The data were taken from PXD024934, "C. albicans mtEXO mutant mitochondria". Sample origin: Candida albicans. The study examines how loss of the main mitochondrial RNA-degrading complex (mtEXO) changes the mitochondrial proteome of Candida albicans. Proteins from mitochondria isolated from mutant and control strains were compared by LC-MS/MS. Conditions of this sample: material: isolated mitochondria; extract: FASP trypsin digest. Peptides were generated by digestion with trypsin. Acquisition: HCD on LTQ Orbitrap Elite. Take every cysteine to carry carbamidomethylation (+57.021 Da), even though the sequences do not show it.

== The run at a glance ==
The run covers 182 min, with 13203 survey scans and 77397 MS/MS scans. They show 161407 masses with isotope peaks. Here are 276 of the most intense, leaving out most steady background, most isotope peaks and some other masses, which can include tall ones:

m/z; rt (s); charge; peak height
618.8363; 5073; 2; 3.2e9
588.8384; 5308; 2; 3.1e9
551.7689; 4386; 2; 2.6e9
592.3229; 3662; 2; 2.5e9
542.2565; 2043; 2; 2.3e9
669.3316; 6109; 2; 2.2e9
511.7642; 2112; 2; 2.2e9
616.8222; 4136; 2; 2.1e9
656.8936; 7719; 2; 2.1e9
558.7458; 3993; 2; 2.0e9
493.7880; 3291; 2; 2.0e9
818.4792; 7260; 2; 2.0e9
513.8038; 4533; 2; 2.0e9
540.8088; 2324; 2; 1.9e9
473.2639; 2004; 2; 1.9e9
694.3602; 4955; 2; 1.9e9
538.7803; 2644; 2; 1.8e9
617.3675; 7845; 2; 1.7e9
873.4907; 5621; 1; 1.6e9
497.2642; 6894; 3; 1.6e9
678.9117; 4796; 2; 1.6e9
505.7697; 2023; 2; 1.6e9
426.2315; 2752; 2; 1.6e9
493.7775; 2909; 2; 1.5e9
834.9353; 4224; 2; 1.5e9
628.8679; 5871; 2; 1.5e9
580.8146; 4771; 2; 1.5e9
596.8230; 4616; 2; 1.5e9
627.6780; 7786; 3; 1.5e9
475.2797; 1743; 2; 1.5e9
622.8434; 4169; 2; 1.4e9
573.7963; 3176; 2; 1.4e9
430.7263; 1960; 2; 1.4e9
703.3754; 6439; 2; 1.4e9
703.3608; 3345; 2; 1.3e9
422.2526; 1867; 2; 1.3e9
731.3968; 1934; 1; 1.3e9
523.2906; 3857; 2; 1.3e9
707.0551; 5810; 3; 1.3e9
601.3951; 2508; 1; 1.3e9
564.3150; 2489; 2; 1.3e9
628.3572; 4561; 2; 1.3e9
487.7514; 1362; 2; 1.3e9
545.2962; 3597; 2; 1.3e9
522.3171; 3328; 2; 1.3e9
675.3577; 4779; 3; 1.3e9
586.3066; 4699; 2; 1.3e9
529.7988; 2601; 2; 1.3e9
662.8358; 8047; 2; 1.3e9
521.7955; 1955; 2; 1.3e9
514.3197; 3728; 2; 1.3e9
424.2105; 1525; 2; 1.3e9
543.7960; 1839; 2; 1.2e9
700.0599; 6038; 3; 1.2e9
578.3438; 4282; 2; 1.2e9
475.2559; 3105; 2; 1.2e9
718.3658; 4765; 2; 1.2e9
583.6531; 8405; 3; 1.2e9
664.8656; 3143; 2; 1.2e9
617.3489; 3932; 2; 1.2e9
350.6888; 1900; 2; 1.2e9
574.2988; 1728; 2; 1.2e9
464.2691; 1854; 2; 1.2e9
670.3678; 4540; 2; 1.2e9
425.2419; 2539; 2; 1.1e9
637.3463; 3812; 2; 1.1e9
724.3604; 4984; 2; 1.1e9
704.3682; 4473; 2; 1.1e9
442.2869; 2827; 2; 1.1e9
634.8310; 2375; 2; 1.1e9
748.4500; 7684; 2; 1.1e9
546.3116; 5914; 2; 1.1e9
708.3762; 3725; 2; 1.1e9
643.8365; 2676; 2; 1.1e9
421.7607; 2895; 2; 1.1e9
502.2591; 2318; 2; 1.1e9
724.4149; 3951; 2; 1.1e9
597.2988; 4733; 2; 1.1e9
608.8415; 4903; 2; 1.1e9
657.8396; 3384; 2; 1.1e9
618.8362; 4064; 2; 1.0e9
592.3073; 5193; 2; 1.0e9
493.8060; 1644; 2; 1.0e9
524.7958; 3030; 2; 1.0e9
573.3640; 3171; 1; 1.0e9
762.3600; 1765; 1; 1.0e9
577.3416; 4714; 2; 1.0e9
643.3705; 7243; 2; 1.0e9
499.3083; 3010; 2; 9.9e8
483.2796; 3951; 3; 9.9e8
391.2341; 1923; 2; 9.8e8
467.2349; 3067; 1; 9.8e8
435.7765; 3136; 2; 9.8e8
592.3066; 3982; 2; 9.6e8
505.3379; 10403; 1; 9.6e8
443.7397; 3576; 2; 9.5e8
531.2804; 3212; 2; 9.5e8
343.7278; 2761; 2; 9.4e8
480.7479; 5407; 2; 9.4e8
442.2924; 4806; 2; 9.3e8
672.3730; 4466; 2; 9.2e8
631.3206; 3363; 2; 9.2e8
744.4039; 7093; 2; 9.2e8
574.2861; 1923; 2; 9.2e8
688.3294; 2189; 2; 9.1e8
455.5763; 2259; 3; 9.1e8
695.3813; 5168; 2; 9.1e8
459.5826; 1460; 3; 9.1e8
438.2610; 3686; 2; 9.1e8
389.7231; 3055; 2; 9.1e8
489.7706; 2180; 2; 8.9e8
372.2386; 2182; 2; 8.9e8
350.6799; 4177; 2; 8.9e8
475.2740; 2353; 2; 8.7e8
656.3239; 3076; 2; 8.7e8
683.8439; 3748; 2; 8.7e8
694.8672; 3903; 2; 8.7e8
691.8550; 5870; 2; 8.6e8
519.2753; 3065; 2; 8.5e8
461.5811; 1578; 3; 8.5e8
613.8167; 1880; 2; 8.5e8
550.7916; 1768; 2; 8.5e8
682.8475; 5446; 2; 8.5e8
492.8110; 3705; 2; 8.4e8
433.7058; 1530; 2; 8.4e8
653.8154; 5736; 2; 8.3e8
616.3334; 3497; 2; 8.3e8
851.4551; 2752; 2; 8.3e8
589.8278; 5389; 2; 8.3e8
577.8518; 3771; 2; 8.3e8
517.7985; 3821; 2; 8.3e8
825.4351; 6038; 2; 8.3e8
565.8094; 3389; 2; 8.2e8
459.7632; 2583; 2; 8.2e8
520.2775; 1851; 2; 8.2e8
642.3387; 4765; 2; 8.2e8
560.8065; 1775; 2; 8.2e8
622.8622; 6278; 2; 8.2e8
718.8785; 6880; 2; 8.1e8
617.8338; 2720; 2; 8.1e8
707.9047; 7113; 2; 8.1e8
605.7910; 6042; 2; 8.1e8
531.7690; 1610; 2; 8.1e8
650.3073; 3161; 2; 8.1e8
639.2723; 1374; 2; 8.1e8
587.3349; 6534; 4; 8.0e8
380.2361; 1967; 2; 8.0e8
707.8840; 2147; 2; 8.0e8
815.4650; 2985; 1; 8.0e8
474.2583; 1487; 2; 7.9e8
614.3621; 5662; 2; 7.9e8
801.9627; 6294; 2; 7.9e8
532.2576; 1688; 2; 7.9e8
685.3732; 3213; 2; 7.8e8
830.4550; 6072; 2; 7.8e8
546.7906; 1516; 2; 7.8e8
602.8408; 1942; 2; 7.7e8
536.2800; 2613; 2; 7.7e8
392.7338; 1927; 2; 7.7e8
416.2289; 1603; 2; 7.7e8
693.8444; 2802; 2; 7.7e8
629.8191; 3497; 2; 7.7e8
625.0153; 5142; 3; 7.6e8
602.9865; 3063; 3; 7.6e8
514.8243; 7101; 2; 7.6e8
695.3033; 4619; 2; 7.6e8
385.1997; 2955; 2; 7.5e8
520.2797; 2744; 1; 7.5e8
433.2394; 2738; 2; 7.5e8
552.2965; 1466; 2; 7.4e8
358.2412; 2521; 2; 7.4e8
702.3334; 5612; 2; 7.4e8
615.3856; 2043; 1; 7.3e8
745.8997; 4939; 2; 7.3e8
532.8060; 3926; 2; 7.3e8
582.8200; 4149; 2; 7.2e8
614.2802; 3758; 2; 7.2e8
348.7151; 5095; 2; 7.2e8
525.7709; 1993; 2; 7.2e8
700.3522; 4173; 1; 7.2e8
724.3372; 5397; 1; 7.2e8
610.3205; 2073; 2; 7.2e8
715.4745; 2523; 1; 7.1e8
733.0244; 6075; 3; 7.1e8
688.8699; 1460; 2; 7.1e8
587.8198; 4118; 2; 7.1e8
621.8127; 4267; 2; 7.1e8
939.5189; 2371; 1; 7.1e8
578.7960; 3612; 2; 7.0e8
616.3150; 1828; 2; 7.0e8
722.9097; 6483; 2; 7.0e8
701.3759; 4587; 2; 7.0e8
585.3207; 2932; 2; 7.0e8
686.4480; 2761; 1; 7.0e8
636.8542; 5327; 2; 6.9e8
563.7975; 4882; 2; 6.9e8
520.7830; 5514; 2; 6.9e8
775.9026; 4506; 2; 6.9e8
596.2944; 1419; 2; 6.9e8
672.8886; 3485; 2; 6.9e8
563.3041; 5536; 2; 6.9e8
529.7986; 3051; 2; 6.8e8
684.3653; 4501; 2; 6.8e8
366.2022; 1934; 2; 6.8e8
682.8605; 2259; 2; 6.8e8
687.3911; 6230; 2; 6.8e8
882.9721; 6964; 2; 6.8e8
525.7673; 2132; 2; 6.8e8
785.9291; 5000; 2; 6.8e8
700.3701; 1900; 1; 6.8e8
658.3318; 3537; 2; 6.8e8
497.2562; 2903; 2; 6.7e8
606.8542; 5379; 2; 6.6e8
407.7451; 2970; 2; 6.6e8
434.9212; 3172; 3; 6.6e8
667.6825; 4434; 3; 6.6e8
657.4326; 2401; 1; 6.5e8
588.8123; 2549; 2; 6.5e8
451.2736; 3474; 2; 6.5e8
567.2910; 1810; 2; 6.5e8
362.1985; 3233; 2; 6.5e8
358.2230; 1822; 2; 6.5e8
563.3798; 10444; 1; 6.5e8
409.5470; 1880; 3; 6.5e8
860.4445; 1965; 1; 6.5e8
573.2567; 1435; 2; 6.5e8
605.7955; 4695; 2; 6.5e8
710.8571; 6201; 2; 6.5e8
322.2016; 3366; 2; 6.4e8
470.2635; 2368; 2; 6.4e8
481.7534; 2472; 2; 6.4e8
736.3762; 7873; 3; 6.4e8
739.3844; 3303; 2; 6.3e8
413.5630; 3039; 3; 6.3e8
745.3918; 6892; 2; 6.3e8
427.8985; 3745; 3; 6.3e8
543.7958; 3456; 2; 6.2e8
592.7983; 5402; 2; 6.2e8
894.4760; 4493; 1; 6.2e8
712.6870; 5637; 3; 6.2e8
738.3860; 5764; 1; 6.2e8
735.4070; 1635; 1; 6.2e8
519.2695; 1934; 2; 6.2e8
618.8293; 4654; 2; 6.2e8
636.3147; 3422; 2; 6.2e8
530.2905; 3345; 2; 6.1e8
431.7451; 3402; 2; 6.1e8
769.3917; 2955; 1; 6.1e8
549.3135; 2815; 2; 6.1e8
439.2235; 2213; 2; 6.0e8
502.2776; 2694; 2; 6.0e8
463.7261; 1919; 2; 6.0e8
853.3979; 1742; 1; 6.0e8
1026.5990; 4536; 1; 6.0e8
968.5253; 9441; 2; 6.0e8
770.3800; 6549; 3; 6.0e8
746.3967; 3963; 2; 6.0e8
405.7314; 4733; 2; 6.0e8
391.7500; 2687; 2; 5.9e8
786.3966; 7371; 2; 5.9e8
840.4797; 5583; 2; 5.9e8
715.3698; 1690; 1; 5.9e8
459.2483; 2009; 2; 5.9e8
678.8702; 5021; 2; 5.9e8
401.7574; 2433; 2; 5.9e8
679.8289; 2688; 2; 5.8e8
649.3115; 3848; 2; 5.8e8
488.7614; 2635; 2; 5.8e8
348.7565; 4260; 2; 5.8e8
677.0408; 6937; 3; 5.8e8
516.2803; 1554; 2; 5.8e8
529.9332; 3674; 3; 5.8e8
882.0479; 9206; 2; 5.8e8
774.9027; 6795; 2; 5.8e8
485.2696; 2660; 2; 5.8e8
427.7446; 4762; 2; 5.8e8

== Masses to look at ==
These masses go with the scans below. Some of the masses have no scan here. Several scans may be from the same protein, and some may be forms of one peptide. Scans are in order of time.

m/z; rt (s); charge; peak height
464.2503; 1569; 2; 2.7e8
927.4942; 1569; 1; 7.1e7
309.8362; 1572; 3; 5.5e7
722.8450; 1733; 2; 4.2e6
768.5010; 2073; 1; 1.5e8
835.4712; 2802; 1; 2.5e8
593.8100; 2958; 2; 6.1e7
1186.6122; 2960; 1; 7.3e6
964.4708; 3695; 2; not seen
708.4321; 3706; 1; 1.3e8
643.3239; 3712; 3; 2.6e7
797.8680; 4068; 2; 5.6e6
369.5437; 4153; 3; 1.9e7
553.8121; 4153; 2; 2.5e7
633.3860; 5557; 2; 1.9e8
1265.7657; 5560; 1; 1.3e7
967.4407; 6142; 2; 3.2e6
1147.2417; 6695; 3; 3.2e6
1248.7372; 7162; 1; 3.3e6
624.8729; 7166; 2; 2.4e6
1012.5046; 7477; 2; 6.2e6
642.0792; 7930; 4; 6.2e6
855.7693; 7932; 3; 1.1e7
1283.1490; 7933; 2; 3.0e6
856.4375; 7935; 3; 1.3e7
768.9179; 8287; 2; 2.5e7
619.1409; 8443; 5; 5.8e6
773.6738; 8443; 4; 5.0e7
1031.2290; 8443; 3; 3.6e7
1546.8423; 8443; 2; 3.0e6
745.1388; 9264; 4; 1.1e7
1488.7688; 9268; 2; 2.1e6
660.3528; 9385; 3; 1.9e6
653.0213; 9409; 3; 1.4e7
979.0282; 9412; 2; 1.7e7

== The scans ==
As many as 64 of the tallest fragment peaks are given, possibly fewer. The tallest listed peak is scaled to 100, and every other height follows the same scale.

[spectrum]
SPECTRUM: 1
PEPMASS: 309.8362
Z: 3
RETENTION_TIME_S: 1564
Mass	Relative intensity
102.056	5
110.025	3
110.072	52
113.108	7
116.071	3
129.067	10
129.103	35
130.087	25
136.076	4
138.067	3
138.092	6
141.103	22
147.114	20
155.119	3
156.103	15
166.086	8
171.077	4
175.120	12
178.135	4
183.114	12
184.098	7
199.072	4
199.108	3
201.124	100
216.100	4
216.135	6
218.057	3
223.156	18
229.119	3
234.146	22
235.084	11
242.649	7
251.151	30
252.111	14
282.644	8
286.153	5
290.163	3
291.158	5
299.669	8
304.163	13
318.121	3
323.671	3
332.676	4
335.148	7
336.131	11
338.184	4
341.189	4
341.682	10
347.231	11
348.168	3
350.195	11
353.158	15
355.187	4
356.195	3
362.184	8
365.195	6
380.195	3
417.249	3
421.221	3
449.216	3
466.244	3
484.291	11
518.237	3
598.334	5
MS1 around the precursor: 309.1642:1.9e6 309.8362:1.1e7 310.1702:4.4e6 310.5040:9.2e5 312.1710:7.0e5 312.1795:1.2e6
What it could be:
1. DLTNHLSK [near certain, 99%]
Explained peaks: 147.114 -> y1+ | 234.146 -> y2+ | 347.231 -> y3+ | 484.291 -> y4+ | 242.649 -> y4++ | 598.334 -> y5+ | 299.669 -> y5++ | 350.195 -> y6++ | 229.119 -> b2+ | 129.103 -> y1-H2O+ | 130.087 -> y1-NH3+ | 216.135 -> y2-H2O+ | 291.158 -> y5-NH3++ | 341.189 -> y6-H2O++ | 341.682 -> y6-NH3++ | 201.124 -> a2+ | 304.163 -> precursor-NH3+++ | 216.100 -> int. TN | 223.156 -> int. HL-CO | 251.151 -> int. HL | 252.111 -> int. NH | 335.148 -> int. TNH-H2O | 338.184 -> int. HLS | 353.158 -> int. TNH | 365.195 -> int. NHL | 466.244 -> int. LTNH | 110.072 -> Imm-H

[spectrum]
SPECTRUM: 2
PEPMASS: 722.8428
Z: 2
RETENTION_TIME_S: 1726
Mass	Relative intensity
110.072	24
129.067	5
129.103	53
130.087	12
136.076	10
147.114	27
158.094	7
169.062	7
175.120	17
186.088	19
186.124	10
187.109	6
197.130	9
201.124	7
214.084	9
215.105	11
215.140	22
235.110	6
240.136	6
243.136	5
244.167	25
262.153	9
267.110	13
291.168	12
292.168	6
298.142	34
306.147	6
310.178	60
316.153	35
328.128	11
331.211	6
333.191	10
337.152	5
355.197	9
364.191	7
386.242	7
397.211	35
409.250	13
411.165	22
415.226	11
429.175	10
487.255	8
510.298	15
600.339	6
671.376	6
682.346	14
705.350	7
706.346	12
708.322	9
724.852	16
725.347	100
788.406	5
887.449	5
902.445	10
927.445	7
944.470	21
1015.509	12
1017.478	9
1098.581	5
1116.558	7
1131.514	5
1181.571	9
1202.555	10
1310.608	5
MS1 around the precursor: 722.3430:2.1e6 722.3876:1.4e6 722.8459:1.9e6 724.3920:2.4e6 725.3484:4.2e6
What it could be:
1. EIANN(+0.98)NNNNLASR [likely, 80%]
2. EIAN(+0.98)NNNNNLASR [long shot, 5%]
Positional isomers that this scan does not fully resolve.
Explained peaks (first sequence): 175.120 -> y1+ | 262.153 -> y2+ | 333.191 -> y3+ | 788.406 -> y7+ | 902.445 -> y8+ | 1017.478 -> y9+ | 1131.514 -> y10+ | 1202.555 -> y11+ | 243.136 -> b2+ | 158.094 -> y1-NH3+ | 215.140 -> a2+

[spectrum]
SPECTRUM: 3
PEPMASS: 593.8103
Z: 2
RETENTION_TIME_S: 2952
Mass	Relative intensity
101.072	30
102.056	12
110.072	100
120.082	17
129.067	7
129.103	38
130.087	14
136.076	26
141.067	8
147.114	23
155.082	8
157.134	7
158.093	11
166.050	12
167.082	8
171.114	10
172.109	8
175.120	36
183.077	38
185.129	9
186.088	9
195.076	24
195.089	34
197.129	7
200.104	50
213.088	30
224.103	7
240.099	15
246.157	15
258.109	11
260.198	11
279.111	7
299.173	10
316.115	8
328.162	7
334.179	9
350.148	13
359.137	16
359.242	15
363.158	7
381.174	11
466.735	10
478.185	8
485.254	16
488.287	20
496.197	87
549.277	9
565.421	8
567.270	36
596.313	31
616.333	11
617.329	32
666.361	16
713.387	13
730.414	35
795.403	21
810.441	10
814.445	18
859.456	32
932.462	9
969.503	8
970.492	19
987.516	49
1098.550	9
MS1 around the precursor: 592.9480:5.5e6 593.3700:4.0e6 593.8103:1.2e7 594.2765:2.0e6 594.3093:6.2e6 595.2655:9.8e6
What it could be:
1. AQQELEEIAR [near certain, 99%]
Explained peaks: 175.120 -> y1+ | 246.157 -> y2+ | 359.242 -> y3+ | 488.287 -> y4+ | 617.329 -> y5+ | 730.414 -> y6+ | 859.456 -> y7+ | 987.516 -> y8+ | 200.104 -> b2+ | 328.162 -> b3+ | 158.093 -> y1-NH3+ | 713.387 -> y6-NH3+ | 969.503 -> y8-H2O+ | 970.492 -> y8-NH3+ | 485.254 -> y8-H2O++ | 1098.550 -> y9-NH3+ | 183.077 -> b2-NH3+ | 172.109 -> a2+ | 101.072 -> Imm-Q | 102.056 -> Imm-E

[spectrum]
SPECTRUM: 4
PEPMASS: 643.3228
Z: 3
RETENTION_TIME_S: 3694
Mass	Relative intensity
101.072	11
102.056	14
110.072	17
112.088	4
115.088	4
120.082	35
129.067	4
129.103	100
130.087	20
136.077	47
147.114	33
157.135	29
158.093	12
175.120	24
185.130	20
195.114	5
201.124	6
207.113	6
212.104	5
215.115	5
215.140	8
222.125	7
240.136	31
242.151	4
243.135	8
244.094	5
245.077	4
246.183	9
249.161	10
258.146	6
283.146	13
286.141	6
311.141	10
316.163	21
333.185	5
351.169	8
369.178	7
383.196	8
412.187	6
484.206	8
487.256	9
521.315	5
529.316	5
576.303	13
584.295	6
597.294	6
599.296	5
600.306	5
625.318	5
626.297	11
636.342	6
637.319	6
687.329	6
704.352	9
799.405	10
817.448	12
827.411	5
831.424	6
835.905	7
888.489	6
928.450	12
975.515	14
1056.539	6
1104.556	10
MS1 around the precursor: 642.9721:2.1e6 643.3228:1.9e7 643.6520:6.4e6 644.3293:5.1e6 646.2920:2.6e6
What it could be:
1. EKEDLEQKEYDQFVK [very likely, 90%]
Explained peaks: 147.114 -> y1+ | 246.183 -> y2+ | 521.315 -> y4+ | 636.342 -> y5+ | 799.405 -> y6+ | 928.450 -> y7+ | 1056.539 -> y8+ | 835.905 -> y13++ | 600.306 -> y14+++ | 258.146 -> b2+ | 129.103 -> y1-H2O+ | 130.087 -> y1-NH3+ | 584.295 -> y9-NH3++ | 240.136 -> b2-H2O+ | 369.178 -> b3-H2O+ | 484.206 -> b4-H2O+ | 597.294 -> b5-H2O+ | 102.056 -> a1+ | 637.319 -> precursor-H2O+++ | 101.072 -> Imm-Q | 120.082 -> Imm-F | 136.077 -> Imm-Y

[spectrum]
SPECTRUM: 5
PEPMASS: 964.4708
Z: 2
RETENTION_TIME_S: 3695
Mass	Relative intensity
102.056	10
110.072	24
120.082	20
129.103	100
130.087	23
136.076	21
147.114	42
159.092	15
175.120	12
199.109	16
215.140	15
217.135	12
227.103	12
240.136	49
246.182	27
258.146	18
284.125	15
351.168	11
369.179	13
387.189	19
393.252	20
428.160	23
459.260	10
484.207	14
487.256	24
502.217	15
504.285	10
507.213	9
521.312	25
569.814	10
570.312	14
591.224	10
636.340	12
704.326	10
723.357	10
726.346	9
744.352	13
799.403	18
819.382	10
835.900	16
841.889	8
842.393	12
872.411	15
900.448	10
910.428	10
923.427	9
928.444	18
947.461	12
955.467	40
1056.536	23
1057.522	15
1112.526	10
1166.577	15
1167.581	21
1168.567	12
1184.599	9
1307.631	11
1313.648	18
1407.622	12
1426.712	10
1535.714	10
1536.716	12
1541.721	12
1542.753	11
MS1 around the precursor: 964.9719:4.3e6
The same neutral mass as scan 4, at another charge and at about the same time. Shared peaks include scan 4's y1+, y2+, y4+, y5+, y6+, y7+, y8+ and y13++.
What it could be:
1. EKEDLEQKEYDQFVK [near certain, 99%]
Explained peaks: 147.114 -> y1+ | 246.182 -> y2+ | 393.252 -> y3+ | 521.312 -> y4+ | 636.340 -> y5+ | 799.403 -> y6+ | 928.444 -> y7+ | 1056.536 -> y8+ | 1184.599 -> y9+ | 1313.648 -> y10+ | 1426.712 -> y11+ | 835.900 -> y13++ | 258.146 -> b2+ | 387.189 -> b3+ | 502.217 -> b4+ | 744.352 -> b6+ | 872.411 -> b7+ | 1407.622 -> b11+ | 704.326 -> b11++ | 1535.714 -> b12+ | 841.889 -> b13++ | 129.103 -> y1-H2O+ | 130.087 -> y1-NH3+ | 504.285 -> y4-NH3+ | 910.428 -> y7-H2O+ | 1166.577 -> y9-H2O+ | 1167.581 -> y9-NH3+ | 240.136 -> b2-H2O+ | 369.179 -> b3-H2O+ | 484.207 -> b4-H2O+ | 726.346 -> b6-H2O+ | 1112.526 -> b9-NH3+ | 102.056 -> a1+ | 955.467 -> precursor-H2O++ | 120.082 -> Imm-F | 136.076 -> Imm-Y | 842.393 -> b13++ M+1 | 1536.716 -> b12+ M+1

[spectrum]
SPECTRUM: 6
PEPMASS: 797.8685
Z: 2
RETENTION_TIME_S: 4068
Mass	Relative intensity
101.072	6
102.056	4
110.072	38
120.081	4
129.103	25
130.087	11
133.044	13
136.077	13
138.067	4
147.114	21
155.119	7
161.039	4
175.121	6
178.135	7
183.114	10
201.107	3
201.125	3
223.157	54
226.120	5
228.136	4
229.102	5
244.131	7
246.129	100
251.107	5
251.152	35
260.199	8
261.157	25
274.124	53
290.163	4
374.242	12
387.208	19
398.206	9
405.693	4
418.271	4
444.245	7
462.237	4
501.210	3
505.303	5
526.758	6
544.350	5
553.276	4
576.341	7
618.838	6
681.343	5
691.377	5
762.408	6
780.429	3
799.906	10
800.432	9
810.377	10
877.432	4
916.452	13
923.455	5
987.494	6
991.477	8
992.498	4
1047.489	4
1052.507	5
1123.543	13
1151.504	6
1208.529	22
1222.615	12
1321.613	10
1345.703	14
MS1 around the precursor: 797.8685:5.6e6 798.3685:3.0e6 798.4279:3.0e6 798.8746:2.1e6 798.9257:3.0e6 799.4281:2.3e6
What it could be:
1. CLLGCNDADASSALK [near certain, 99%]
Explained peaks: 147.114 -> y1+ | 260.199 -> y2+ | 418.271 -> y4+ | 505.303 -> y5+ | 576.341 -> y6+ | 762.408 -> y8+ | 877.432 -> y9+ | 991.477 -> y10+ | 1151.504 -> y11+ | 1208.529 -> y12+ | 1321.613 -> y13+ | 274.124 -> b2+ | 387.208 -> b3+ | 129.103 -> y1-H2O+ | 130.087 -> y1-NH3+ | 133.044 -> a1+ | 246.129 -> a2+

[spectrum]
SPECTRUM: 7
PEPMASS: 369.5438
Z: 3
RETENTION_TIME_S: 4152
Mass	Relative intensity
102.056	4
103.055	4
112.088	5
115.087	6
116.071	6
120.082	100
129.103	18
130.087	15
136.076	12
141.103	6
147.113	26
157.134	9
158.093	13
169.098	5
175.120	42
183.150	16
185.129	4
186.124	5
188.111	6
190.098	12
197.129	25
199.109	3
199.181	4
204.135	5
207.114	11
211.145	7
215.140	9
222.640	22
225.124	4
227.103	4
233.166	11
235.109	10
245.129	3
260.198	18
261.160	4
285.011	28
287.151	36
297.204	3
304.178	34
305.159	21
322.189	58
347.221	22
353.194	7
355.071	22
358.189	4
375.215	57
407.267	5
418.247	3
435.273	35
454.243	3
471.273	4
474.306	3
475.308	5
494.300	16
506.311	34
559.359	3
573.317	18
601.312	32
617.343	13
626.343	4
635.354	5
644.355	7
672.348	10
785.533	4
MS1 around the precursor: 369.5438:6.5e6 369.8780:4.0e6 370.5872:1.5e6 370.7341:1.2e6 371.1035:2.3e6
What it could be:
1. FRAPEALFR [near certain, 99%]
Explained peaks: 175.120 -> y1+ | 322.189 -> y2+ | 435.273 -> y3+ | 506.311 -> y4+ | 635.354 -> y5+ | 304.178 -> b2+ | 375.215 -> b3+ | 188.111 -> b3++ | 601.312 -> b5+ | 672.348 -> b6+ | 158.093 -> y1-NH3+ | 305.159 -> y2-NH3+ | 418.247 -> y3-NH3+ | 617.343 -> y5-H2O+ | 471.273 -> y8-H2O++ | 287.151 -> b2-NH3+ | 358.189 -> b3-NH3+ | 347.221 -> a3+ | 573.317 -> a5+ | 644.355 -> a6+ | 141.103 -> int. AP-CO | 157.134 -> int. AL-CO | 169.098 -> int. AP | 185.129 -> int. AL | 199.109 -> int. PE-CO | 227.103 -> int. PE | 233.166 -> int. LF-CO | 261.160 -> int. LF | 454.243 -> int. RAPE | 102.056 -> Imm-E | 112.088 -> Imm-R-NH3 | 120.082 -> Imm-F

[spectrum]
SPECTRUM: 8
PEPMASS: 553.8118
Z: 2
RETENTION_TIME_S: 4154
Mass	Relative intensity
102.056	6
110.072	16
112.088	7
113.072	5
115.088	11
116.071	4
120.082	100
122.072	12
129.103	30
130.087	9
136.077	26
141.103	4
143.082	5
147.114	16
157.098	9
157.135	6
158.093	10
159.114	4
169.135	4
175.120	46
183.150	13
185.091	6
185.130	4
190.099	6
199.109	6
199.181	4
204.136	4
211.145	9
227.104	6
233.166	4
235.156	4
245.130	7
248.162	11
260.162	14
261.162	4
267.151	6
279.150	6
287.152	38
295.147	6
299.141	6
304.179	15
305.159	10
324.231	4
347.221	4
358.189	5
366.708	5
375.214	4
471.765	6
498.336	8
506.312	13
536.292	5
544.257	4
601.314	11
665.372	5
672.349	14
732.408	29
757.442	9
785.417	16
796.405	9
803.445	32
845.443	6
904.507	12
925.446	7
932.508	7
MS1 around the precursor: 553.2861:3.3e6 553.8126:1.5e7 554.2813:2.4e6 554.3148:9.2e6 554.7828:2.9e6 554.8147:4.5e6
Same neutral mass as scan 7, at another charge and at about the same time. Shared peaks include scan 7's b2+, b3+, b5+, b6+, y1+ and y4+.
What it could be:
1. FRAPEALFR [near certain, 99%]
Explained peaks: 175.120 -> y1+ | 506.312 -> y4+ | 732.408 -> y6+ | 366.708 -> y6++ | 803.445 -> y7+ | 304.179 -> b2+ | 375.214 -> b3+ | 601.314 -> b5+ | 672.349 -> b6+ | 932.508 -> b8+ | 158.093 -> y1-NH3+ | 305.159 -> y2-NH3+ | 471.765 -> y8-NH3++ | 287.152 -> b2-NH3+ | 358.189 -> b3-NH3+ | 347.221 -> a3+ | 904.507 -> a8+ | 157.135 -> int. AL-CO | 185.130 -> int. AL | 199.109 -> int. PE-CO | 227.104 -> int. PE | 233.166 -> int. LF-CO | 261.162 -> int. LF | 102.056 -> Imm-E | 112.088 -> Imm-R-NH3 | 120.082 -> Imm-F

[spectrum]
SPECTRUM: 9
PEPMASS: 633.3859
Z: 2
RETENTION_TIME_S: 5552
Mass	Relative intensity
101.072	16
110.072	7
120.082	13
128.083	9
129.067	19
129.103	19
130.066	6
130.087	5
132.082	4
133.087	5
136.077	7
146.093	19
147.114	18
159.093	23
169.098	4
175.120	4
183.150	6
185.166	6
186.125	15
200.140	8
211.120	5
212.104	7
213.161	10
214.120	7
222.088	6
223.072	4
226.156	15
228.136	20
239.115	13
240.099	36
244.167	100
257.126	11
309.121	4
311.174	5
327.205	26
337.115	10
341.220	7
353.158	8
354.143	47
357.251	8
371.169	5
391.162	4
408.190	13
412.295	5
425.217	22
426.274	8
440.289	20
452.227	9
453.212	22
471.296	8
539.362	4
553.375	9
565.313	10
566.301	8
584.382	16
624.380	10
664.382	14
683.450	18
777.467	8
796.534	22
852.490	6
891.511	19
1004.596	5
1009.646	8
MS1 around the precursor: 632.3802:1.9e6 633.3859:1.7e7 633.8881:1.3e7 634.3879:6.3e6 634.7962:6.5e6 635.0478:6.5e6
What it could be:
1. QQNVLVLNIPK [near certain, 99%]
Explained peaks: 147.114 -> y1+ | 244.167 -> y2+ | 357.251 -> y3+ | 471.296 -> y4+ | 584.382 -> y5+ | 683.450 -> y6+ | 796.534 -> y7+ | 1009.646 -> y9+ | 257.126 -> b2+ | 371.169 -> b3+ | 129.103 -> y1-H2O+ | 130.087 -> y1-NH3+ | 226.156 -> y2-H2O+ | 239.115 -> b2-H2O+ | 240.099 -> b2-NH3+ | 353.158 -> b3-H2O+ | 354.143 -> b3-NH3+ | 452.227 -> b4-H2O+ | 453.212 -> b4-NH3+ | 565.313 -> b5-H2O+ | 566.301 -> b5-NH3+ | 664.382 -> b6-H2O+ | 777.467 -> b7-H2O+ | 891.511 -> b8-H2O+ | 1004.596 -> b9-H2O+ | 101.072 -> a1+ | 624.380 -> precursor-H2O++ | 185.166 -> int. VL-CO | 186.125 -> int. NV-CO | 200.140 -> int. LN-CO | 213.161 -> int. VL | 214.120 -> int. NV | 228.136 -> int. LN | 327.205 -> int. NVL | 341.220 -> int. LNI | 426.274 -> int. NVLV | 440.289 -> int. LVLN

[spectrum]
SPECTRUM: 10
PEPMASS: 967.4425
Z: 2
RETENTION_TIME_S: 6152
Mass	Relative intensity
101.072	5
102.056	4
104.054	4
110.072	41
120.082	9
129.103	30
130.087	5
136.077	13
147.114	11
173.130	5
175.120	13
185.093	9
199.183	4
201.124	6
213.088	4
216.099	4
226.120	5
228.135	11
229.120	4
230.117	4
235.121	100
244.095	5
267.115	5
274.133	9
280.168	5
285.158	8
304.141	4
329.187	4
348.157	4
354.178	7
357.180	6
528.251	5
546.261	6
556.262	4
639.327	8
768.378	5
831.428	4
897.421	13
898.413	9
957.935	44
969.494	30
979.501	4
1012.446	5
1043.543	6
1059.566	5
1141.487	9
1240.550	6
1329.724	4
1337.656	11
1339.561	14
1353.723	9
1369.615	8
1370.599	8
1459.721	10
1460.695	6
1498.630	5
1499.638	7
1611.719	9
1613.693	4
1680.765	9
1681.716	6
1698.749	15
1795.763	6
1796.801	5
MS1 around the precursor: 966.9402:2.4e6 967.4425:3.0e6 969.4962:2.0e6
What it could be:
1. HPSLEEVEDEESVMFR picked at isotope +1 [near certain, 99%]
Explained peaks: 175.120 -> y1+ | 639.327 -> y5+ | 768.378 -> y6+ | 897.421 -> y7+ | 1012.446 -> y8+ | 1141.487 -> y9+ | 1240.550 -> y10+ | 1369.615 -> y11+ | 1498.630 -> y12+ | 1611.719 -> y13+ | 1698.749 -> y14+ | 898.413 -> y15++ | 235.121 -> b2+ | 1680.765 -> y14-H2O+ | 1681.716 -> y14-NH3+ | 304.141 -> b3-H2O+ | 546.261 -> b5-H2O+ | 957.935 -> precursor-H2O++ | 173.130 -> int. SL-CO | 185.093 -> int. PS | 201.124 -> int. SL | 229.120 -> int. EV | 556.262 -> int. PSLEE | 102.056 -> Imm-E | 104.054 -> Imm-M | 110.072 -> Imm-H | 120.082 -> Imm-F | 1499.638 -> y12+ M+1

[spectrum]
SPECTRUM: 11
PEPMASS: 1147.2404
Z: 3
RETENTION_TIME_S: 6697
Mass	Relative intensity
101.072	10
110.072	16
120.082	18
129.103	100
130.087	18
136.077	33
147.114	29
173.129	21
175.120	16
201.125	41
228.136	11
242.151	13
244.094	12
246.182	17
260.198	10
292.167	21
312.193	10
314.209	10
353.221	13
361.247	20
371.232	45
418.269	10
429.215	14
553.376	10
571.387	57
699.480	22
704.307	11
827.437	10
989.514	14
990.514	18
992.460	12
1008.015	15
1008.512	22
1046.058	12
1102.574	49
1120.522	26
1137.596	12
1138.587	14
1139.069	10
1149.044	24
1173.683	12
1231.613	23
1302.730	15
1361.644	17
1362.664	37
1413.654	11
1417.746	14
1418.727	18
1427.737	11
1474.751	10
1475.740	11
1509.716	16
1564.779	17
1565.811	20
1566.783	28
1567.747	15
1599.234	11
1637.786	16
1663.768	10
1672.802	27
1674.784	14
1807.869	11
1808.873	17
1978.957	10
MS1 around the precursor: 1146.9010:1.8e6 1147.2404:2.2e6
What it could be:
1. KLETEDEFQIQIYKPYGNYNNYEVNVVK picked at isotope +2 [toss-up, 60%]
2. KLETEDEFQIQ(+0.98)IYKPYGNYNNYEVNVVK picked at isotope +1 [long shot, 10%]
3. KLETEDEFQIQIYKPYGNYN(+0.98)NYEVNVVK picked at isotope +1 [long shot, 5%]
A deamidated peptide is hard to tell from a heavier isotope of the unmodified one.
Explained peaks (first sequence): 147.114 -> y1+ | 246.182 -> y2+ | 173.129 -> y3++ | 1672.802 -> y14+ | 371.232 -> b3+ | 992.460 -> b8+ | 1120.522 -> b9+ | 1474.751 -> b12+ | 129.103 -> y1-H2O+ | 130.087 -> y1-NH3+ | 353.221 -> b3-H2O+ | 101.072 -> Imm-Q | 120.082 -> Imm-F | 136.077 -> Imm-Y

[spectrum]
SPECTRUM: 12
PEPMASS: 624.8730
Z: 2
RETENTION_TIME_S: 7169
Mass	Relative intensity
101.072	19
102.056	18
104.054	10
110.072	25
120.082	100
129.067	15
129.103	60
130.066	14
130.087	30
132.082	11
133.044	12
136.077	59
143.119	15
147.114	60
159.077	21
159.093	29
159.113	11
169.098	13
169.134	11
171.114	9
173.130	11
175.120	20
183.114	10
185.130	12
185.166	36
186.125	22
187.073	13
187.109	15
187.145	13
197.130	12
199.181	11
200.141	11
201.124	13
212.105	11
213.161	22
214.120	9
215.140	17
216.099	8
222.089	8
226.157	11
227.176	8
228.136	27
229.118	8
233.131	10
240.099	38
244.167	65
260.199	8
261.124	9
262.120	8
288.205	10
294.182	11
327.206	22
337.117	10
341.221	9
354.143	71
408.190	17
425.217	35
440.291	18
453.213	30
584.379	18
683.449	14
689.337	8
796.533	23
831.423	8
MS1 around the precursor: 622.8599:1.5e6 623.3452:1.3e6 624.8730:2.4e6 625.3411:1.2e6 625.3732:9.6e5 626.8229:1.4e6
Relative to scan 9, this peptide measures about 17.03 Da lighter. Shared peaks include that scan's y1+, y2+, y5+, y6+ and y7+. Moved by the same mass: that scan's b2+ to 240.099, b3+ to 354.143.
What it could be:
1. (-17.03)-QQNVLVLNIPK [near certain, 99%]
Explained peaks: 147.114 -> y1+ | 244.167 -> y2+ | 584.379 -> y5+ | 683.449 -> y6+ | 796.533 -> y7+ | 240.099 -> b2+ | 354.143 -> b3+ | 453.213 -> b4+ | 129.103 -> y1-H2O+ | 130.087 -> y1-NH3+ | 226.157 -> y2-H2O+ | 222.089 -> b2-H2O+ | 337.117 -> b3-NH3+ | 212.105 -> a2+ | 425.217 -> a4+ | 327.206 -> int. NVL | 341.221 -> int. LNI | 440.291 -> int. LVLN | 101.072 -> Imm-Q

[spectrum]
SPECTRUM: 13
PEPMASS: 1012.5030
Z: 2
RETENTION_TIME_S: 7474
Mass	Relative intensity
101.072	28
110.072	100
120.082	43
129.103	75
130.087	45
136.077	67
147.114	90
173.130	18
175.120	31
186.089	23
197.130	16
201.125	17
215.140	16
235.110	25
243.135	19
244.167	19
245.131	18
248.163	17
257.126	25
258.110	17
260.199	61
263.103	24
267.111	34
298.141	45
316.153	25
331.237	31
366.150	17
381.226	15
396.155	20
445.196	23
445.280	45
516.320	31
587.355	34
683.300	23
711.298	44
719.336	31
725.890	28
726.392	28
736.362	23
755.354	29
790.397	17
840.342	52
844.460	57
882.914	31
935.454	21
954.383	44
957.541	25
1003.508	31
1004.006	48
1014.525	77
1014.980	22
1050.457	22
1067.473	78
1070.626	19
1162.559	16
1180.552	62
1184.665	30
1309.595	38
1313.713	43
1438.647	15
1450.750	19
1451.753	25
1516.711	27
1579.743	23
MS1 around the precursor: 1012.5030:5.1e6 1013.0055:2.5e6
What it could be:
1. DSIEEHENLIEQAANALK [near certain, 99%]
Explained peaks: 147.114 -> y1+ | 260.199 -> y2+ | 331.237 -> y3+ | 445.280 -> y4+ | 516.320 -> y5+ | 587.355 -> y6+ | 844.460 -> y8+ | 957.541 -> y9+ | 1070.626 -> y10+ | 1184.665 -> y11+ | 1313.713 -> y12+ | 725.890 -> y13++ | 316.153 -> b3+ | 445.196 -> b4+ | 711.298 -> b6+ | 840.342 -> b7+ | 954.383 -> b8+ | 1067.473 -> b9+ | 1180.552 -> b10+ | 1309.595 -> b11+ | 719.336 -> b12++ | 1579.743 -> b14+ | 882.914 -> b16++ | 129.103 -> y1-H2O+ | 130.087 -> y1-NH3+ | 298.141 -> b3-H2O+ | 1050.457 -> b9-NH3+ | 1162.559 -> b10-H2O+ | 683.300 -> a6+ | 1003.508 -> precursor-H2O++ | 1004.006 -> precursor-NH3++ | 173.130 -> int. SI-CO | 186.089 -> int. AN | 201.125 -> int. SI | 215.140 -> int. IE-CO | 243.135 -> int. IE | 257.126 -> int. AAN | 258.110 -> int. EQ | 267.111 -> int. EH | 396.155 -> int. EEH | 101.072 -> Imm-Q | 110.072 -> Imm-H | 726.392 -> y13++ M+1

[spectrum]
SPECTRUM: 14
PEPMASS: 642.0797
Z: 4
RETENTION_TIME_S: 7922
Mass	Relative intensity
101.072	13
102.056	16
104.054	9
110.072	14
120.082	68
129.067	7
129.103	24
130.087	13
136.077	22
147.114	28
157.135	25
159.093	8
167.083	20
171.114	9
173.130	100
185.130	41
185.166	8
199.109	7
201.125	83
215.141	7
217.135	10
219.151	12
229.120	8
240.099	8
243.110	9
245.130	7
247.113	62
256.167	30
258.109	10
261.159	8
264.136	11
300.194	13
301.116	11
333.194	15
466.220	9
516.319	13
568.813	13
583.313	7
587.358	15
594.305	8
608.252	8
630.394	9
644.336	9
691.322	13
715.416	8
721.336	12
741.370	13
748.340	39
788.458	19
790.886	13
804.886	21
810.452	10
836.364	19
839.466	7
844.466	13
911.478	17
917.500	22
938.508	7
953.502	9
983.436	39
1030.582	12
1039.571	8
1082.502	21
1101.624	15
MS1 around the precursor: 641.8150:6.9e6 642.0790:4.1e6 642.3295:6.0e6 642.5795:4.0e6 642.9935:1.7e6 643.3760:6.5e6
Relative to scan 13, this peptide measures about 541.30 Da heavier. The peaks in common include that scan's y1+, y5+, y6+ and y8+.
What it could be:
1. DANLKDSIEEHENLIEQAANALK [very likely, 90%]
Explained peaks: 147.114 -> y1+ | 516.319 -> y5+ | 587.358 -> y6+ | 715.416 -> y7+ | 844.466 -> y8+ | 911.478 -> y16++ | 301.116 -> b3+ | 691.322 -> b12++ | 748.340 -> b13++ | 804.886 -> b14++ | 129.103 -> y1-H2O+ | 130.087 -> y1-NH3+ | 101.072 -> Imm-Q | 102.056 -> Imm-E | 110.072 -> Imm-H
Apparently also in the isolation window: SLVFDLCDWK [z=2] - 201.125 -> b2+ | 300.194 -> b3+ | 333.194 -> y2+ | 608.252 -> y4+ | 721.336 -> y5+ | 836.364 -> y6+ | 983.436 -> y7+ | 1082.502 -> y8+

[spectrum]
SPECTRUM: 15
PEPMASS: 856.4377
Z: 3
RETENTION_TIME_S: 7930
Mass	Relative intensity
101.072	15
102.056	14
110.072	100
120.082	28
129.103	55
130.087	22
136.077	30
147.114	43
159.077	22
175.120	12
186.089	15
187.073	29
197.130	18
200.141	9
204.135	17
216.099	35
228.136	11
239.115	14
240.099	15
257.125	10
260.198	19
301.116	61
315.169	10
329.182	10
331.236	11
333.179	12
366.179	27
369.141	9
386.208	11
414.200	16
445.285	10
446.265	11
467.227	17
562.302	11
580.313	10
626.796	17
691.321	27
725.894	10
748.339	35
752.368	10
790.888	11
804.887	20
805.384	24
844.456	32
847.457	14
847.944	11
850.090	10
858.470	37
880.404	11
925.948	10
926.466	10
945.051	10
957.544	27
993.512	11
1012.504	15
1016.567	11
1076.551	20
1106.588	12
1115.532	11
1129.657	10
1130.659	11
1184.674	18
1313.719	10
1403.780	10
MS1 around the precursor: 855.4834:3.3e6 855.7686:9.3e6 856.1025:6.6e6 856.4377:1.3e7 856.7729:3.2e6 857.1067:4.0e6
What it could be:
1. DANLKDSIEEHENLIEQAANALK picked at isotope +2 [near certain, 99%]
Explained peaks: 147.114 -> y1+ | 260.198 -> y2+ | 331.236 -> y3+ | 445.285 -> y4+ | 844.456 -> y8+ | 957.544 -> y9+ | 1184.674 -> y11+ | 1313.719 -> y12+ | 725.894 -> y13++ | 1012.504 -> y18++ | 1076.551 -> y19++ | 187.073 -> b2+ | 301.116 -> b3+ | 414.200 -> b4+ | 1115.532 -> b10+ | 626.796 -> b11++ | 691.321 -> b12++ | 748.339 -> b13++ | 804.887 -> b14++ | 925.948 -> b16++ | 129.103 -> y1-H2O+ | 130.087 -> y1-NH3+ | 159.077 -> a2+ | 386.208 -> a4+ | 850.090 -> precursor-NH3+++ | 186.089 -> int. AN | 200.141 -> int. NL-CO | 228.136 -> int. NL | 257.125 -> int. AAN | 101.072 -> Imm-Q | 102.056 -> Imm-E | 110.072 -> Imm-H | 805.384 -> b14++ M+1

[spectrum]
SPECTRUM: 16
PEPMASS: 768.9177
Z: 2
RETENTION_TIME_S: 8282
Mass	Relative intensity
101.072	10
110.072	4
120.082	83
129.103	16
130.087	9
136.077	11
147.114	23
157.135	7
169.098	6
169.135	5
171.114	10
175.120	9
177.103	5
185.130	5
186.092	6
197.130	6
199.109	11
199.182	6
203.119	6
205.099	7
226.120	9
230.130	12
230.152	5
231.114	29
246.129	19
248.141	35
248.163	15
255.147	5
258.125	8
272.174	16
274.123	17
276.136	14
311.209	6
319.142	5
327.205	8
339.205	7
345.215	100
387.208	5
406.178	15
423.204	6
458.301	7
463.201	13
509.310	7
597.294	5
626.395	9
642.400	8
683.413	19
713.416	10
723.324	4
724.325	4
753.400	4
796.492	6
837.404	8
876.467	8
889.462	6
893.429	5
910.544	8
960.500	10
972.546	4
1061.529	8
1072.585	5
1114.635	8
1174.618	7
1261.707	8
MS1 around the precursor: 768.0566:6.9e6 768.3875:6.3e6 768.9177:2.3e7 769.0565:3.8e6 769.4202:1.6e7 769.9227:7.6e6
What it could be:
1. QFFGFNLGPAIPTK [near certain, 99%]
Explained peaks: 147.114 -> y1+ | 248.163 -> y2+ | 345.215 -> y3+ | 458.301 -> y4+ | 626.395 -> y6+ | 683.413 -> y7+ | 796.492 -> y8+ | 910.544 -> y9+ | 1114.635 -> y11+ | 1261.707 -> y12+ | 276.136 -> b2+ | 423.204 -> b3+ | 129.103 -> y1-H2O+ | 130.087 -> y1-NH3+ | 230.152 -> y2-H2O+ | 327.205 -> y3-H2O+ | 258.125 -> b2-H2O+ | 406.178 -> b3-NH3+ | 463.201 -> b4-NH3+ | 723.324 -> b6-H2O+ | 837.404 -> b7-NH3+ | 893.429 -> b8-H2O+ | 1061.529 -> b10-H2O+ | 1174.618 -> b11-H2O+ | 101.072 -> a1+ | 248.141 -> a2+ | 157.135 -> int. AI-CO | 169.098 -> int. PA | 171.114 -> int. LG | 177.103 -> int. FG-CO | 185.130 -> int. AI | 199.109 -> int. PT | 205.099 -> int. FG | 226.120 -> int. GPA | 319.142 -> int. GFN | 339.205 -> int. LGPA | 120.082 -> Imm-F

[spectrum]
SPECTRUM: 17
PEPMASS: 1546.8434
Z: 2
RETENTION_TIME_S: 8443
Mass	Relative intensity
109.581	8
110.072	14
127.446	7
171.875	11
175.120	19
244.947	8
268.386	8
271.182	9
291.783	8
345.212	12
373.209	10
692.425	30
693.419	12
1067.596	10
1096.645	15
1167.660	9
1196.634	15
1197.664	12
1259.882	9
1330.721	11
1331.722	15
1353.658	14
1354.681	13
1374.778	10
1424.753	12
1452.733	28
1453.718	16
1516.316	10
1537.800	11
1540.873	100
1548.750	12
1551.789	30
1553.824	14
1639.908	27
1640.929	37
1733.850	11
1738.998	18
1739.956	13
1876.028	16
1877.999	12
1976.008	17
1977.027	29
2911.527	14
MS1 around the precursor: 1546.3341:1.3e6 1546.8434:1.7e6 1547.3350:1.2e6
What it could be:
1. TTGIVLDSGDGVTHVVPIYAGFSLPHGILR picked at isotope +1 [very likely, 90%]
Explained peaks: 175.120 -> y1+ | 692.425 -> y6+ | 1096.645 -> y10+ | 1167.660 -> y11+ | 1330.721 -> y12+ | 1540.873 -> y14+ | 1639.908 -> y15+ | 1738.998 -> y16+ | 1876.028 -> y17+ | 1196.634 -> y23++ | 373.209 -> b4+ | 1353.658 -> b14+ | 1452.733 -> b15+ | 1551.789 -> b16+ | 345.212 -> a4+ | 1537.800 -> precursor-NH3++ | 110.072 -> Imm-H | 1331.722 -> y12+ M+1

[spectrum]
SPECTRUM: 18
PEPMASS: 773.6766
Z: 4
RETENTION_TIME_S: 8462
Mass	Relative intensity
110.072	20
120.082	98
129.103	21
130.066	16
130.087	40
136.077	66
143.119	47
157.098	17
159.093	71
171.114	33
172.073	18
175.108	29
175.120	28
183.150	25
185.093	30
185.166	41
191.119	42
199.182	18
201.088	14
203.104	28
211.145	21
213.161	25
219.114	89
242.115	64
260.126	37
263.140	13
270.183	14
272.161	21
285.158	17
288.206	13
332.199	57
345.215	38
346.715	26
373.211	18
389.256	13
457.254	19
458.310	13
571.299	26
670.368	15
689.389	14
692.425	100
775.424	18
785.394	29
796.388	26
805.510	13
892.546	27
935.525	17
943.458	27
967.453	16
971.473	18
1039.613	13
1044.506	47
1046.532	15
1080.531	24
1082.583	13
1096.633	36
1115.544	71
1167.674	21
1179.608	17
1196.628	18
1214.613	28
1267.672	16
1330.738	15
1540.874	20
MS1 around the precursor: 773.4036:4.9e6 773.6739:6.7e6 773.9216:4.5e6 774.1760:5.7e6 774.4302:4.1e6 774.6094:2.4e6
What it could be:
1. TTGIVLDSGDGVTHVVPIYAGFSLPHGILR [near certain, 99%]
Explained peaks: 175.120 -> y1+ | 288.206 -> y2+ | 458.310 -> y4+ | 692.425 -> y6+ | 346.715 -> y6++ | 805.510 -> y7+ | 892.546 -> y8+ | 1039.613 -> y9+ | 1096.633 -> y10+ | 1167.674 -> y11+ | 1330.738 -> y12+ | 1540.874 -> y14+ | 203.104 -> b2+ | 260.126 -> b3+ | 373.211 -> b4+ | 185.093 -> b2-H2O+ | 242.115 -> b3-H2O+ | 175.108 -> a2+ | 345.215 -> a4+ | 129.103 -> int. GV-CO | 143.119 -> int. GI-CO | 157.098 -> int. GV | 171.114 -> int. GI | 183.150 -> int. PI-CO | 185.166 -> int. IV-CO | 211.145 -> int. PI | 213.161 -> int. IV | 270.183 -> int. GIV | 272.161 -> int. TGI | 110.072 -> Imm-H | 120.082 -> Imm-F | 136.077 -> Imm-Y
Apparently also in the isolation window: AFLVATFYEDTLR [z=2] - 219.114 -> b2+ | 332.199 -> b3+ | 389.256 -> y3+ | 796.388 -> y6+ | 943.458 -> y7+ | 1044.506 -> y8+ | 1115.544 -> y9+ | 1214.613 -> y10+

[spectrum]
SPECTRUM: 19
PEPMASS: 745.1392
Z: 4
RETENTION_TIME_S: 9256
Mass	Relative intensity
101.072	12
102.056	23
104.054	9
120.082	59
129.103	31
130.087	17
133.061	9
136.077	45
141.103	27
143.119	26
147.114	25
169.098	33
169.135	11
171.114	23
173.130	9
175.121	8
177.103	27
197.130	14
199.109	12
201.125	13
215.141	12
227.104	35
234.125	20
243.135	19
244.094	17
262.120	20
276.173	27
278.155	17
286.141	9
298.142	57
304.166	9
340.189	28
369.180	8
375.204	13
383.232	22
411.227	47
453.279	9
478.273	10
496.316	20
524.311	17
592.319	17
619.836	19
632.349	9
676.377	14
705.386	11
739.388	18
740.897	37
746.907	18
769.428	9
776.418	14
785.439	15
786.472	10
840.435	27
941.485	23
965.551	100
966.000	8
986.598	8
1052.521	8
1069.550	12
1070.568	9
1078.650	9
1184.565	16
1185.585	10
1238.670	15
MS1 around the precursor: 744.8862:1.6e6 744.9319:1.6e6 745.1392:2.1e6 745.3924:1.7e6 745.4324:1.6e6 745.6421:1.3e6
What it could be:
1. APEALFRPADLGLEAAGIDQTTFNSIMK picked at isotope +1 [near certain, 99%]
Explained peaks: 147.114 -> y1+ | 278.155 -> y2+ | 478.273 -> y4+ | 592.319 -> y5+ | 739.388 -> y6+ | 840.435 -> y7+ | 941.485 -> y8+ | 1069.550 -> y9+ | 1184.565 -> y10+ | 169.098 -> b2+ | 298.142 -> b3+ | 369.180 -> b4+ | 785.439 -> b7+ | 1238.670 -> b12+ | 619.836 -> b12++ | 676.377 -> b13++ | 740.897 -> b14++ | 776.418 -> b15++ | 129.103 -> y1-H2O+ | 130.087 -> y1-NH3+ | 1052.521 -> y9-NH3+ | 141.103 -> a2+ | 286.141 -> int. DLG | 411.227 -> int. PEAL | 101.072 -> Imm-Q | 102.056 -> Imm-E | 104.054 -> Imm-M | 120.082 -> Imm-F

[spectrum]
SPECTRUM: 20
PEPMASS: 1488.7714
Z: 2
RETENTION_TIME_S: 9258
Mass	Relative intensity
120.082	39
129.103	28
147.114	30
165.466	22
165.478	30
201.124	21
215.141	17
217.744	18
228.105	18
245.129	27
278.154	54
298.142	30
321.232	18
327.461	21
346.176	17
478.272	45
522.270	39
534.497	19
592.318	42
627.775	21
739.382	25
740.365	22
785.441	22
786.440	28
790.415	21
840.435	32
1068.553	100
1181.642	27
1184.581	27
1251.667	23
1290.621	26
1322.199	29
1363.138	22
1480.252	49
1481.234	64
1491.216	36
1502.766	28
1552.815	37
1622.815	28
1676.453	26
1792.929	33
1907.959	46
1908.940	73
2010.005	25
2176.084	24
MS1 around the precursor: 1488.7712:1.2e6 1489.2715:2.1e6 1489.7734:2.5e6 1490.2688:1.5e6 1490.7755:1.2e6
What it could be:
1. APEALFRPADLGLEAAGIDQTTFNSIMK [very likely, 90%]
Explained peaks: 147.114 -> y1+ | 278.154 -> y2+ | 478.272 -> y4+ | 592.318 -> y5+ | 739.382 -> y6+ | 840.435 -> y7+ | 1184.581 -> y10+ | 298.142 -> b3+ | 785.441 -> b7+ | 1068.553 -> b10+ | 1181.642 -> b11+ | 1907.959 -> b19+ | 129.103 -> y1-H2O+ | 740.365 -> y14-NH3++ | 1480.252 -> precursor-NH3++ | 201.124 -> int. SI | 120.082 -> Imm-F

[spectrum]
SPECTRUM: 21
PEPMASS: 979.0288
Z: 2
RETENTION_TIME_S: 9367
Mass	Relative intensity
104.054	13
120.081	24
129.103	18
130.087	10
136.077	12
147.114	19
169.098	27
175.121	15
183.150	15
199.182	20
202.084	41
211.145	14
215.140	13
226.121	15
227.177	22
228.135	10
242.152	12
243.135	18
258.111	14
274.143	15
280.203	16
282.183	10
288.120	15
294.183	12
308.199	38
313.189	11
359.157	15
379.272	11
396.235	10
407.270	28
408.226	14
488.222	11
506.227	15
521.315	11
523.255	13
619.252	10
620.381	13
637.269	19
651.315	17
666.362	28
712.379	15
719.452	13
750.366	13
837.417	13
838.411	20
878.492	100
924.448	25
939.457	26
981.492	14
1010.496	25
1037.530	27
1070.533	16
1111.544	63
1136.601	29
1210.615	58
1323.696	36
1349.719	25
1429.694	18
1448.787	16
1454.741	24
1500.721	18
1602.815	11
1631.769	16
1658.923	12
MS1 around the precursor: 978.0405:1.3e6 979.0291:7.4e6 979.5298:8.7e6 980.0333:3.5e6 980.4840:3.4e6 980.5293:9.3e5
What it could be:
1. SNPPIVNVVISSVQDNFK [near certain, 99%]
Explained peaks: 147.114 -> y1+ | 294.183 -> y2+ | 408.226 -> y3+ | 523.255 -> y4+ | 651.315 -> y5+ | 837.417 -> y7+ | 924.448 -> y8+ | 1037.530 -> y9+ | 1136.601 -> y10+ | 1349.719 -> y12+ | 1448.787 -> y13+ | 1658.923 -> y15+ | 878.492 -> y16++ | 202.084 -> b2+ | 129.103 -> y1-H2O+ | 130.087 -> y1-NH3+ | 506.227 -> y4-NH3+ | 666.362 -> y12-H2O++ | 274.143 -> int. SSV | 308.199 -> int. PPI | 313.189 -> int. VNV | 407.270 -> int. PPIV | 521.315 -> int. PPIVN | 620.381 -> int. PPIVNV | 120.081 -> Imm-F

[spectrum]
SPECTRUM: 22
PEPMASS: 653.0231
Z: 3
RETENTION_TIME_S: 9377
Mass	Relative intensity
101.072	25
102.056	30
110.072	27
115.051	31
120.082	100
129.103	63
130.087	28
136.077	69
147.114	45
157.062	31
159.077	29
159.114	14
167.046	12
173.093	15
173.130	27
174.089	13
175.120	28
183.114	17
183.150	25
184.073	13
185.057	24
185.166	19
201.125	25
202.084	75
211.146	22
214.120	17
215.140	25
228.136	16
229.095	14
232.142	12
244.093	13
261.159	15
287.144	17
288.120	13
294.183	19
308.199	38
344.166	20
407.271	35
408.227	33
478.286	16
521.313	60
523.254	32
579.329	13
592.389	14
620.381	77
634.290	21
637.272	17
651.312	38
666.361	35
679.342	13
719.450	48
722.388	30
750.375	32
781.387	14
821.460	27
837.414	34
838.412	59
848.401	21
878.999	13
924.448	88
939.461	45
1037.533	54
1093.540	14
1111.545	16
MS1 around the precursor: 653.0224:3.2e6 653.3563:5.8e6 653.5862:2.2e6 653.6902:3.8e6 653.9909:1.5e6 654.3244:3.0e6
Same neutral mass as scan 21, at another charge and at about the same time. The peaks in common include scan 21's y1+, y2+, y3+, y4+, y5+, y7+, y8+ and y9+.
What it could be:
1. SNPPIVNVVISSVQDNFK [near certain, 99%]
Explained peaks: 147.114 -> y1+ | 294.183 -> y2+ | 408.227 -> y3+ | 523.254 -> y4+ | 651.312 -> y5+ | 837.414 -> y7+ | 924.448 -> y8+ | 1037.533 -> y9+ | 202.084 -> b2+ | 722.388 -> b7+ | 821.460 -> b8+ | 129.103 -> y1-H2O+ | 130.087 -> y1-NH3+ | 634.290 -> y5-NH3+ | 666.361 -> y12-H2O++ | 184.073 -> b2-H2O+ | 185.057 -> b2-NH3+ | 174.089 -> a2+ | 308.199 -> int. PPI | 521.313 -> int. PPIVN | 620.381 -> int. PPIVNV | 101.072 -> Imm-Q | 120.082 -> Imm-F

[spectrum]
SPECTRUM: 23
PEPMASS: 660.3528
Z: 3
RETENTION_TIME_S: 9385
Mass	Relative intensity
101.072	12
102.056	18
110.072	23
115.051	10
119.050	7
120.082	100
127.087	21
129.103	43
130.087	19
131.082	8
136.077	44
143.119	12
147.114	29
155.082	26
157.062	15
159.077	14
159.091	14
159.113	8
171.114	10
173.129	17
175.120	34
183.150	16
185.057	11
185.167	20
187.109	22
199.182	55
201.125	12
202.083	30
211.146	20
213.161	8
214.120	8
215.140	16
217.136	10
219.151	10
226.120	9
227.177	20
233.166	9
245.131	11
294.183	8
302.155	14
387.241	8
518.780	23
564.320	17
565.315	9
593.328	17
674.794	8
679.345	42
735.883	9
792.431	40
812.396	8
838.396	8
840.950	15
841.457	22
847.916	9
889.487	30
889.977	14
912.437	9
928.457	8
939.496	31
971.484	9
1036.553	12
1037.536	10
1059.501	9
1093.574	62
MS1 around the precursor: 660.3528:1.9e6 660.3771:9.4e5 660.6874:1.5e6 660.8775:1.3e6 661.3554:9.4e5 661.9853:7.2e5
What it could be:
1. SNPPIVNVVISSVQDNFK with a sodium ion in place of a proton (+21.982 Da) (unlocalised) [long shot, 35%]
Explained peaks: 147.114 -> y1+ | 294.183 -> y2+ | 1059.501 -> y9+ | 735.883 -> y13++ | 792.431 -> y14++ | 840.950 -> y15++ | 889.487 -> y16++ | 593.328 -> y16+++ | 202.083 -> b2+ | 129.103 -> y1-H2O+ | 130.087 -> y1-NH3+ | 185.057 -> b2-NH3+ | 101.072 -> Imm-Q | 120.082 -> Imm-F | 841.457 -> y15++ M+1

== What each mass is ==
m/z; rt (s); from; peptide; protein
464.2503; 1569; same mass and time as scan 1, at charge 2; DLTNHLSK; ACT1
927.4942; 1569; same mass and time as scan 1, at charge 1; DLTNHLSK; ACT1
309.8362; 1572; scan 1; DLTNHLSK; ACT1
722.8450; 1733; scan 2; EIANN(+0.98)NNNNLASR (site uncertain); Uncharacterized protein (A0A1D8PQJ8)
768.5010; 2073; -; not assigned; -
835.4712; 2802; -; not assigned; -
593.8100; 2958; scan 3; AQQELEEIAR; Uncharacterized protein (A0A1D8PQJ8)
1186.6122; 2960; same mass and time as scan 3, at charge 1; AQQELEEIAR; Uncharacterized protein (A0A1D8PQJ8)
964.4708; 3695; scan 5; EKEDLEQKEYDQFVK; Uncharacterized protein (A0A1D8PQJ8)
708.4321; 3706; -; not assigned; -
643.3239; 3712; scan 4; EKEDLEQKEYDQFVK; Uncharacterized protein (A0A1D8PQJ8)
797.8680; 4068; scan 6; CLLGCNDADASSALK; Uncharacterized protein (A0A1D8PQJ8)
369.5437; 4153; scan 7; FRAPEALFR; ACT1
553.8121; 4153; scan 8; FRAPEALFR; ACT1
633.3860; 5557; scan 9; QQNVLVLNIPK; Uncharacterized protein (A0A1D8PQJ8)
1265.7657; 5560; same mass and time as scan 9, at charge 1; QQNVLVLNIPK; Uncharacterized protein (A0A1D8PQJ8)
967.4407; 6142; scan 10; HPSLEEVEDEESVMFR picked at isotope +1; Uncharacterized protein (A0A1D8PQJ8)
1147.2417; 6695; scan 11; KLETEDEFQIQIYKPYGNYNNYEVNVVK picked at isotope +2 (uncertain); Uncharacterized protein (A0A1D8PQJ8), if the peptide is right
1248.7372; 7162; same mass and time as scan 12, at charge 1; (-17.03)-QQNVLVLNIPK; Uncharacterized protein (A0A1D8PQJ8)
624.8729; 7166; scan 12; (-17.03)-QQNVLVLNIPK; Uncharacterized protein (A0A1D8PQJ8)
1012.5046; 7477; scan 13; DSIEEHENLIEQAANALK; Uncharacterized protein (A0A1D8PQJ8)
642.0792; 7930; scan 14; DANLKDSIEEHENLIEQAANALK; Uncharacterized protein (A0A1D8PQJ8)
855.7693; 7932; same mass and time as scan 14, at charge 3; DANLKDSIEEHENLIEQAANALK; Uncharacterized protein (A0A1D8PQJ8)
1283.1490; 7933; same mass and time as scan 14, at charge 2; DANLKDSIEEHENLIEQAANALK; Uncharacterized protein (A0A1D8PQJ8)
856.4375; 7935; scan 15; DANLKDSIEEHENLIEQAANALK picked at isotope +2; Uncharacterized protein (A0A1D8PQJ8)
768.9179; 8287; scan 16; QFFGFNLGPAIPTK; Uncharacterized protein (A0A1D8PQJ8)
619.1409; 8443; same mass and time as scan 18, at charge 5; TTGIVLDSGDGVTHVVPIYAGFSLPHGILR; ACT1
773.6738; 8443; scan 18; TTGIVLDSGDGVTHVVPIYAGFSLPHGILR; ACT1
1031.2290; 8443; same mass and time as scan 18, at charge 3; TTGIVLDSGDGVTHVVPIYAGFSLPHGILR; ACT1
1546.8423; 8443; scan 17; TTGIVLDSGDGVTHVVPIYAGFSLPHGILR picked at isotope +1; ACT1
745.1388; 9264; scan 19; APEALFRPADLGLEAAGIDQTTFNSIMK picked at isotope +1; ACT1
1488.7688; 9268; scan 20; APEALFRPADLGLEAAGIDQTTFNSIMK; ACT1
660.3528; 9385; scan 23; SNPPIVNVVISSVQDNFK with a sodium ion in place of a proton (+21.982 Da) (unlocalised) (only a guess); Uncharacterized protein (A0A1D8PQJ8), if the peptide is right
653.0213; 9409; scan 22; SNPPIVNVVISSVQDNFK; Uncharacterized protein (A0A1D8PQJ8)
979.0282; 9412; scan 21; SNPPIVNVVISSVQDNFK; Uncharacterized protein (A0A1D8PQJ8)

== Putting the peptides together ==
- Scans 1, 7, 8, 17, 18, 19 and 20: 4 peptides of Actin (ACT1, P14235). These scans cover residues 149-178, 185-192 and 256-285 of its 376 residues.
- Scans 2, 3, 4, 5, 6, 9, 10, 12, 13, 14, 15, 16, 21 and 22: 10 peptides of Uncharacterized protein (CAALFM_C700350CA, A0A1D8PQJ8). These scans cover residues 71-88, 110-120, 135-149, 183-218, 276-285, 318-332, 340-353 and 419-434 of its 439 residues. Scans 11 and 23 may belong here too.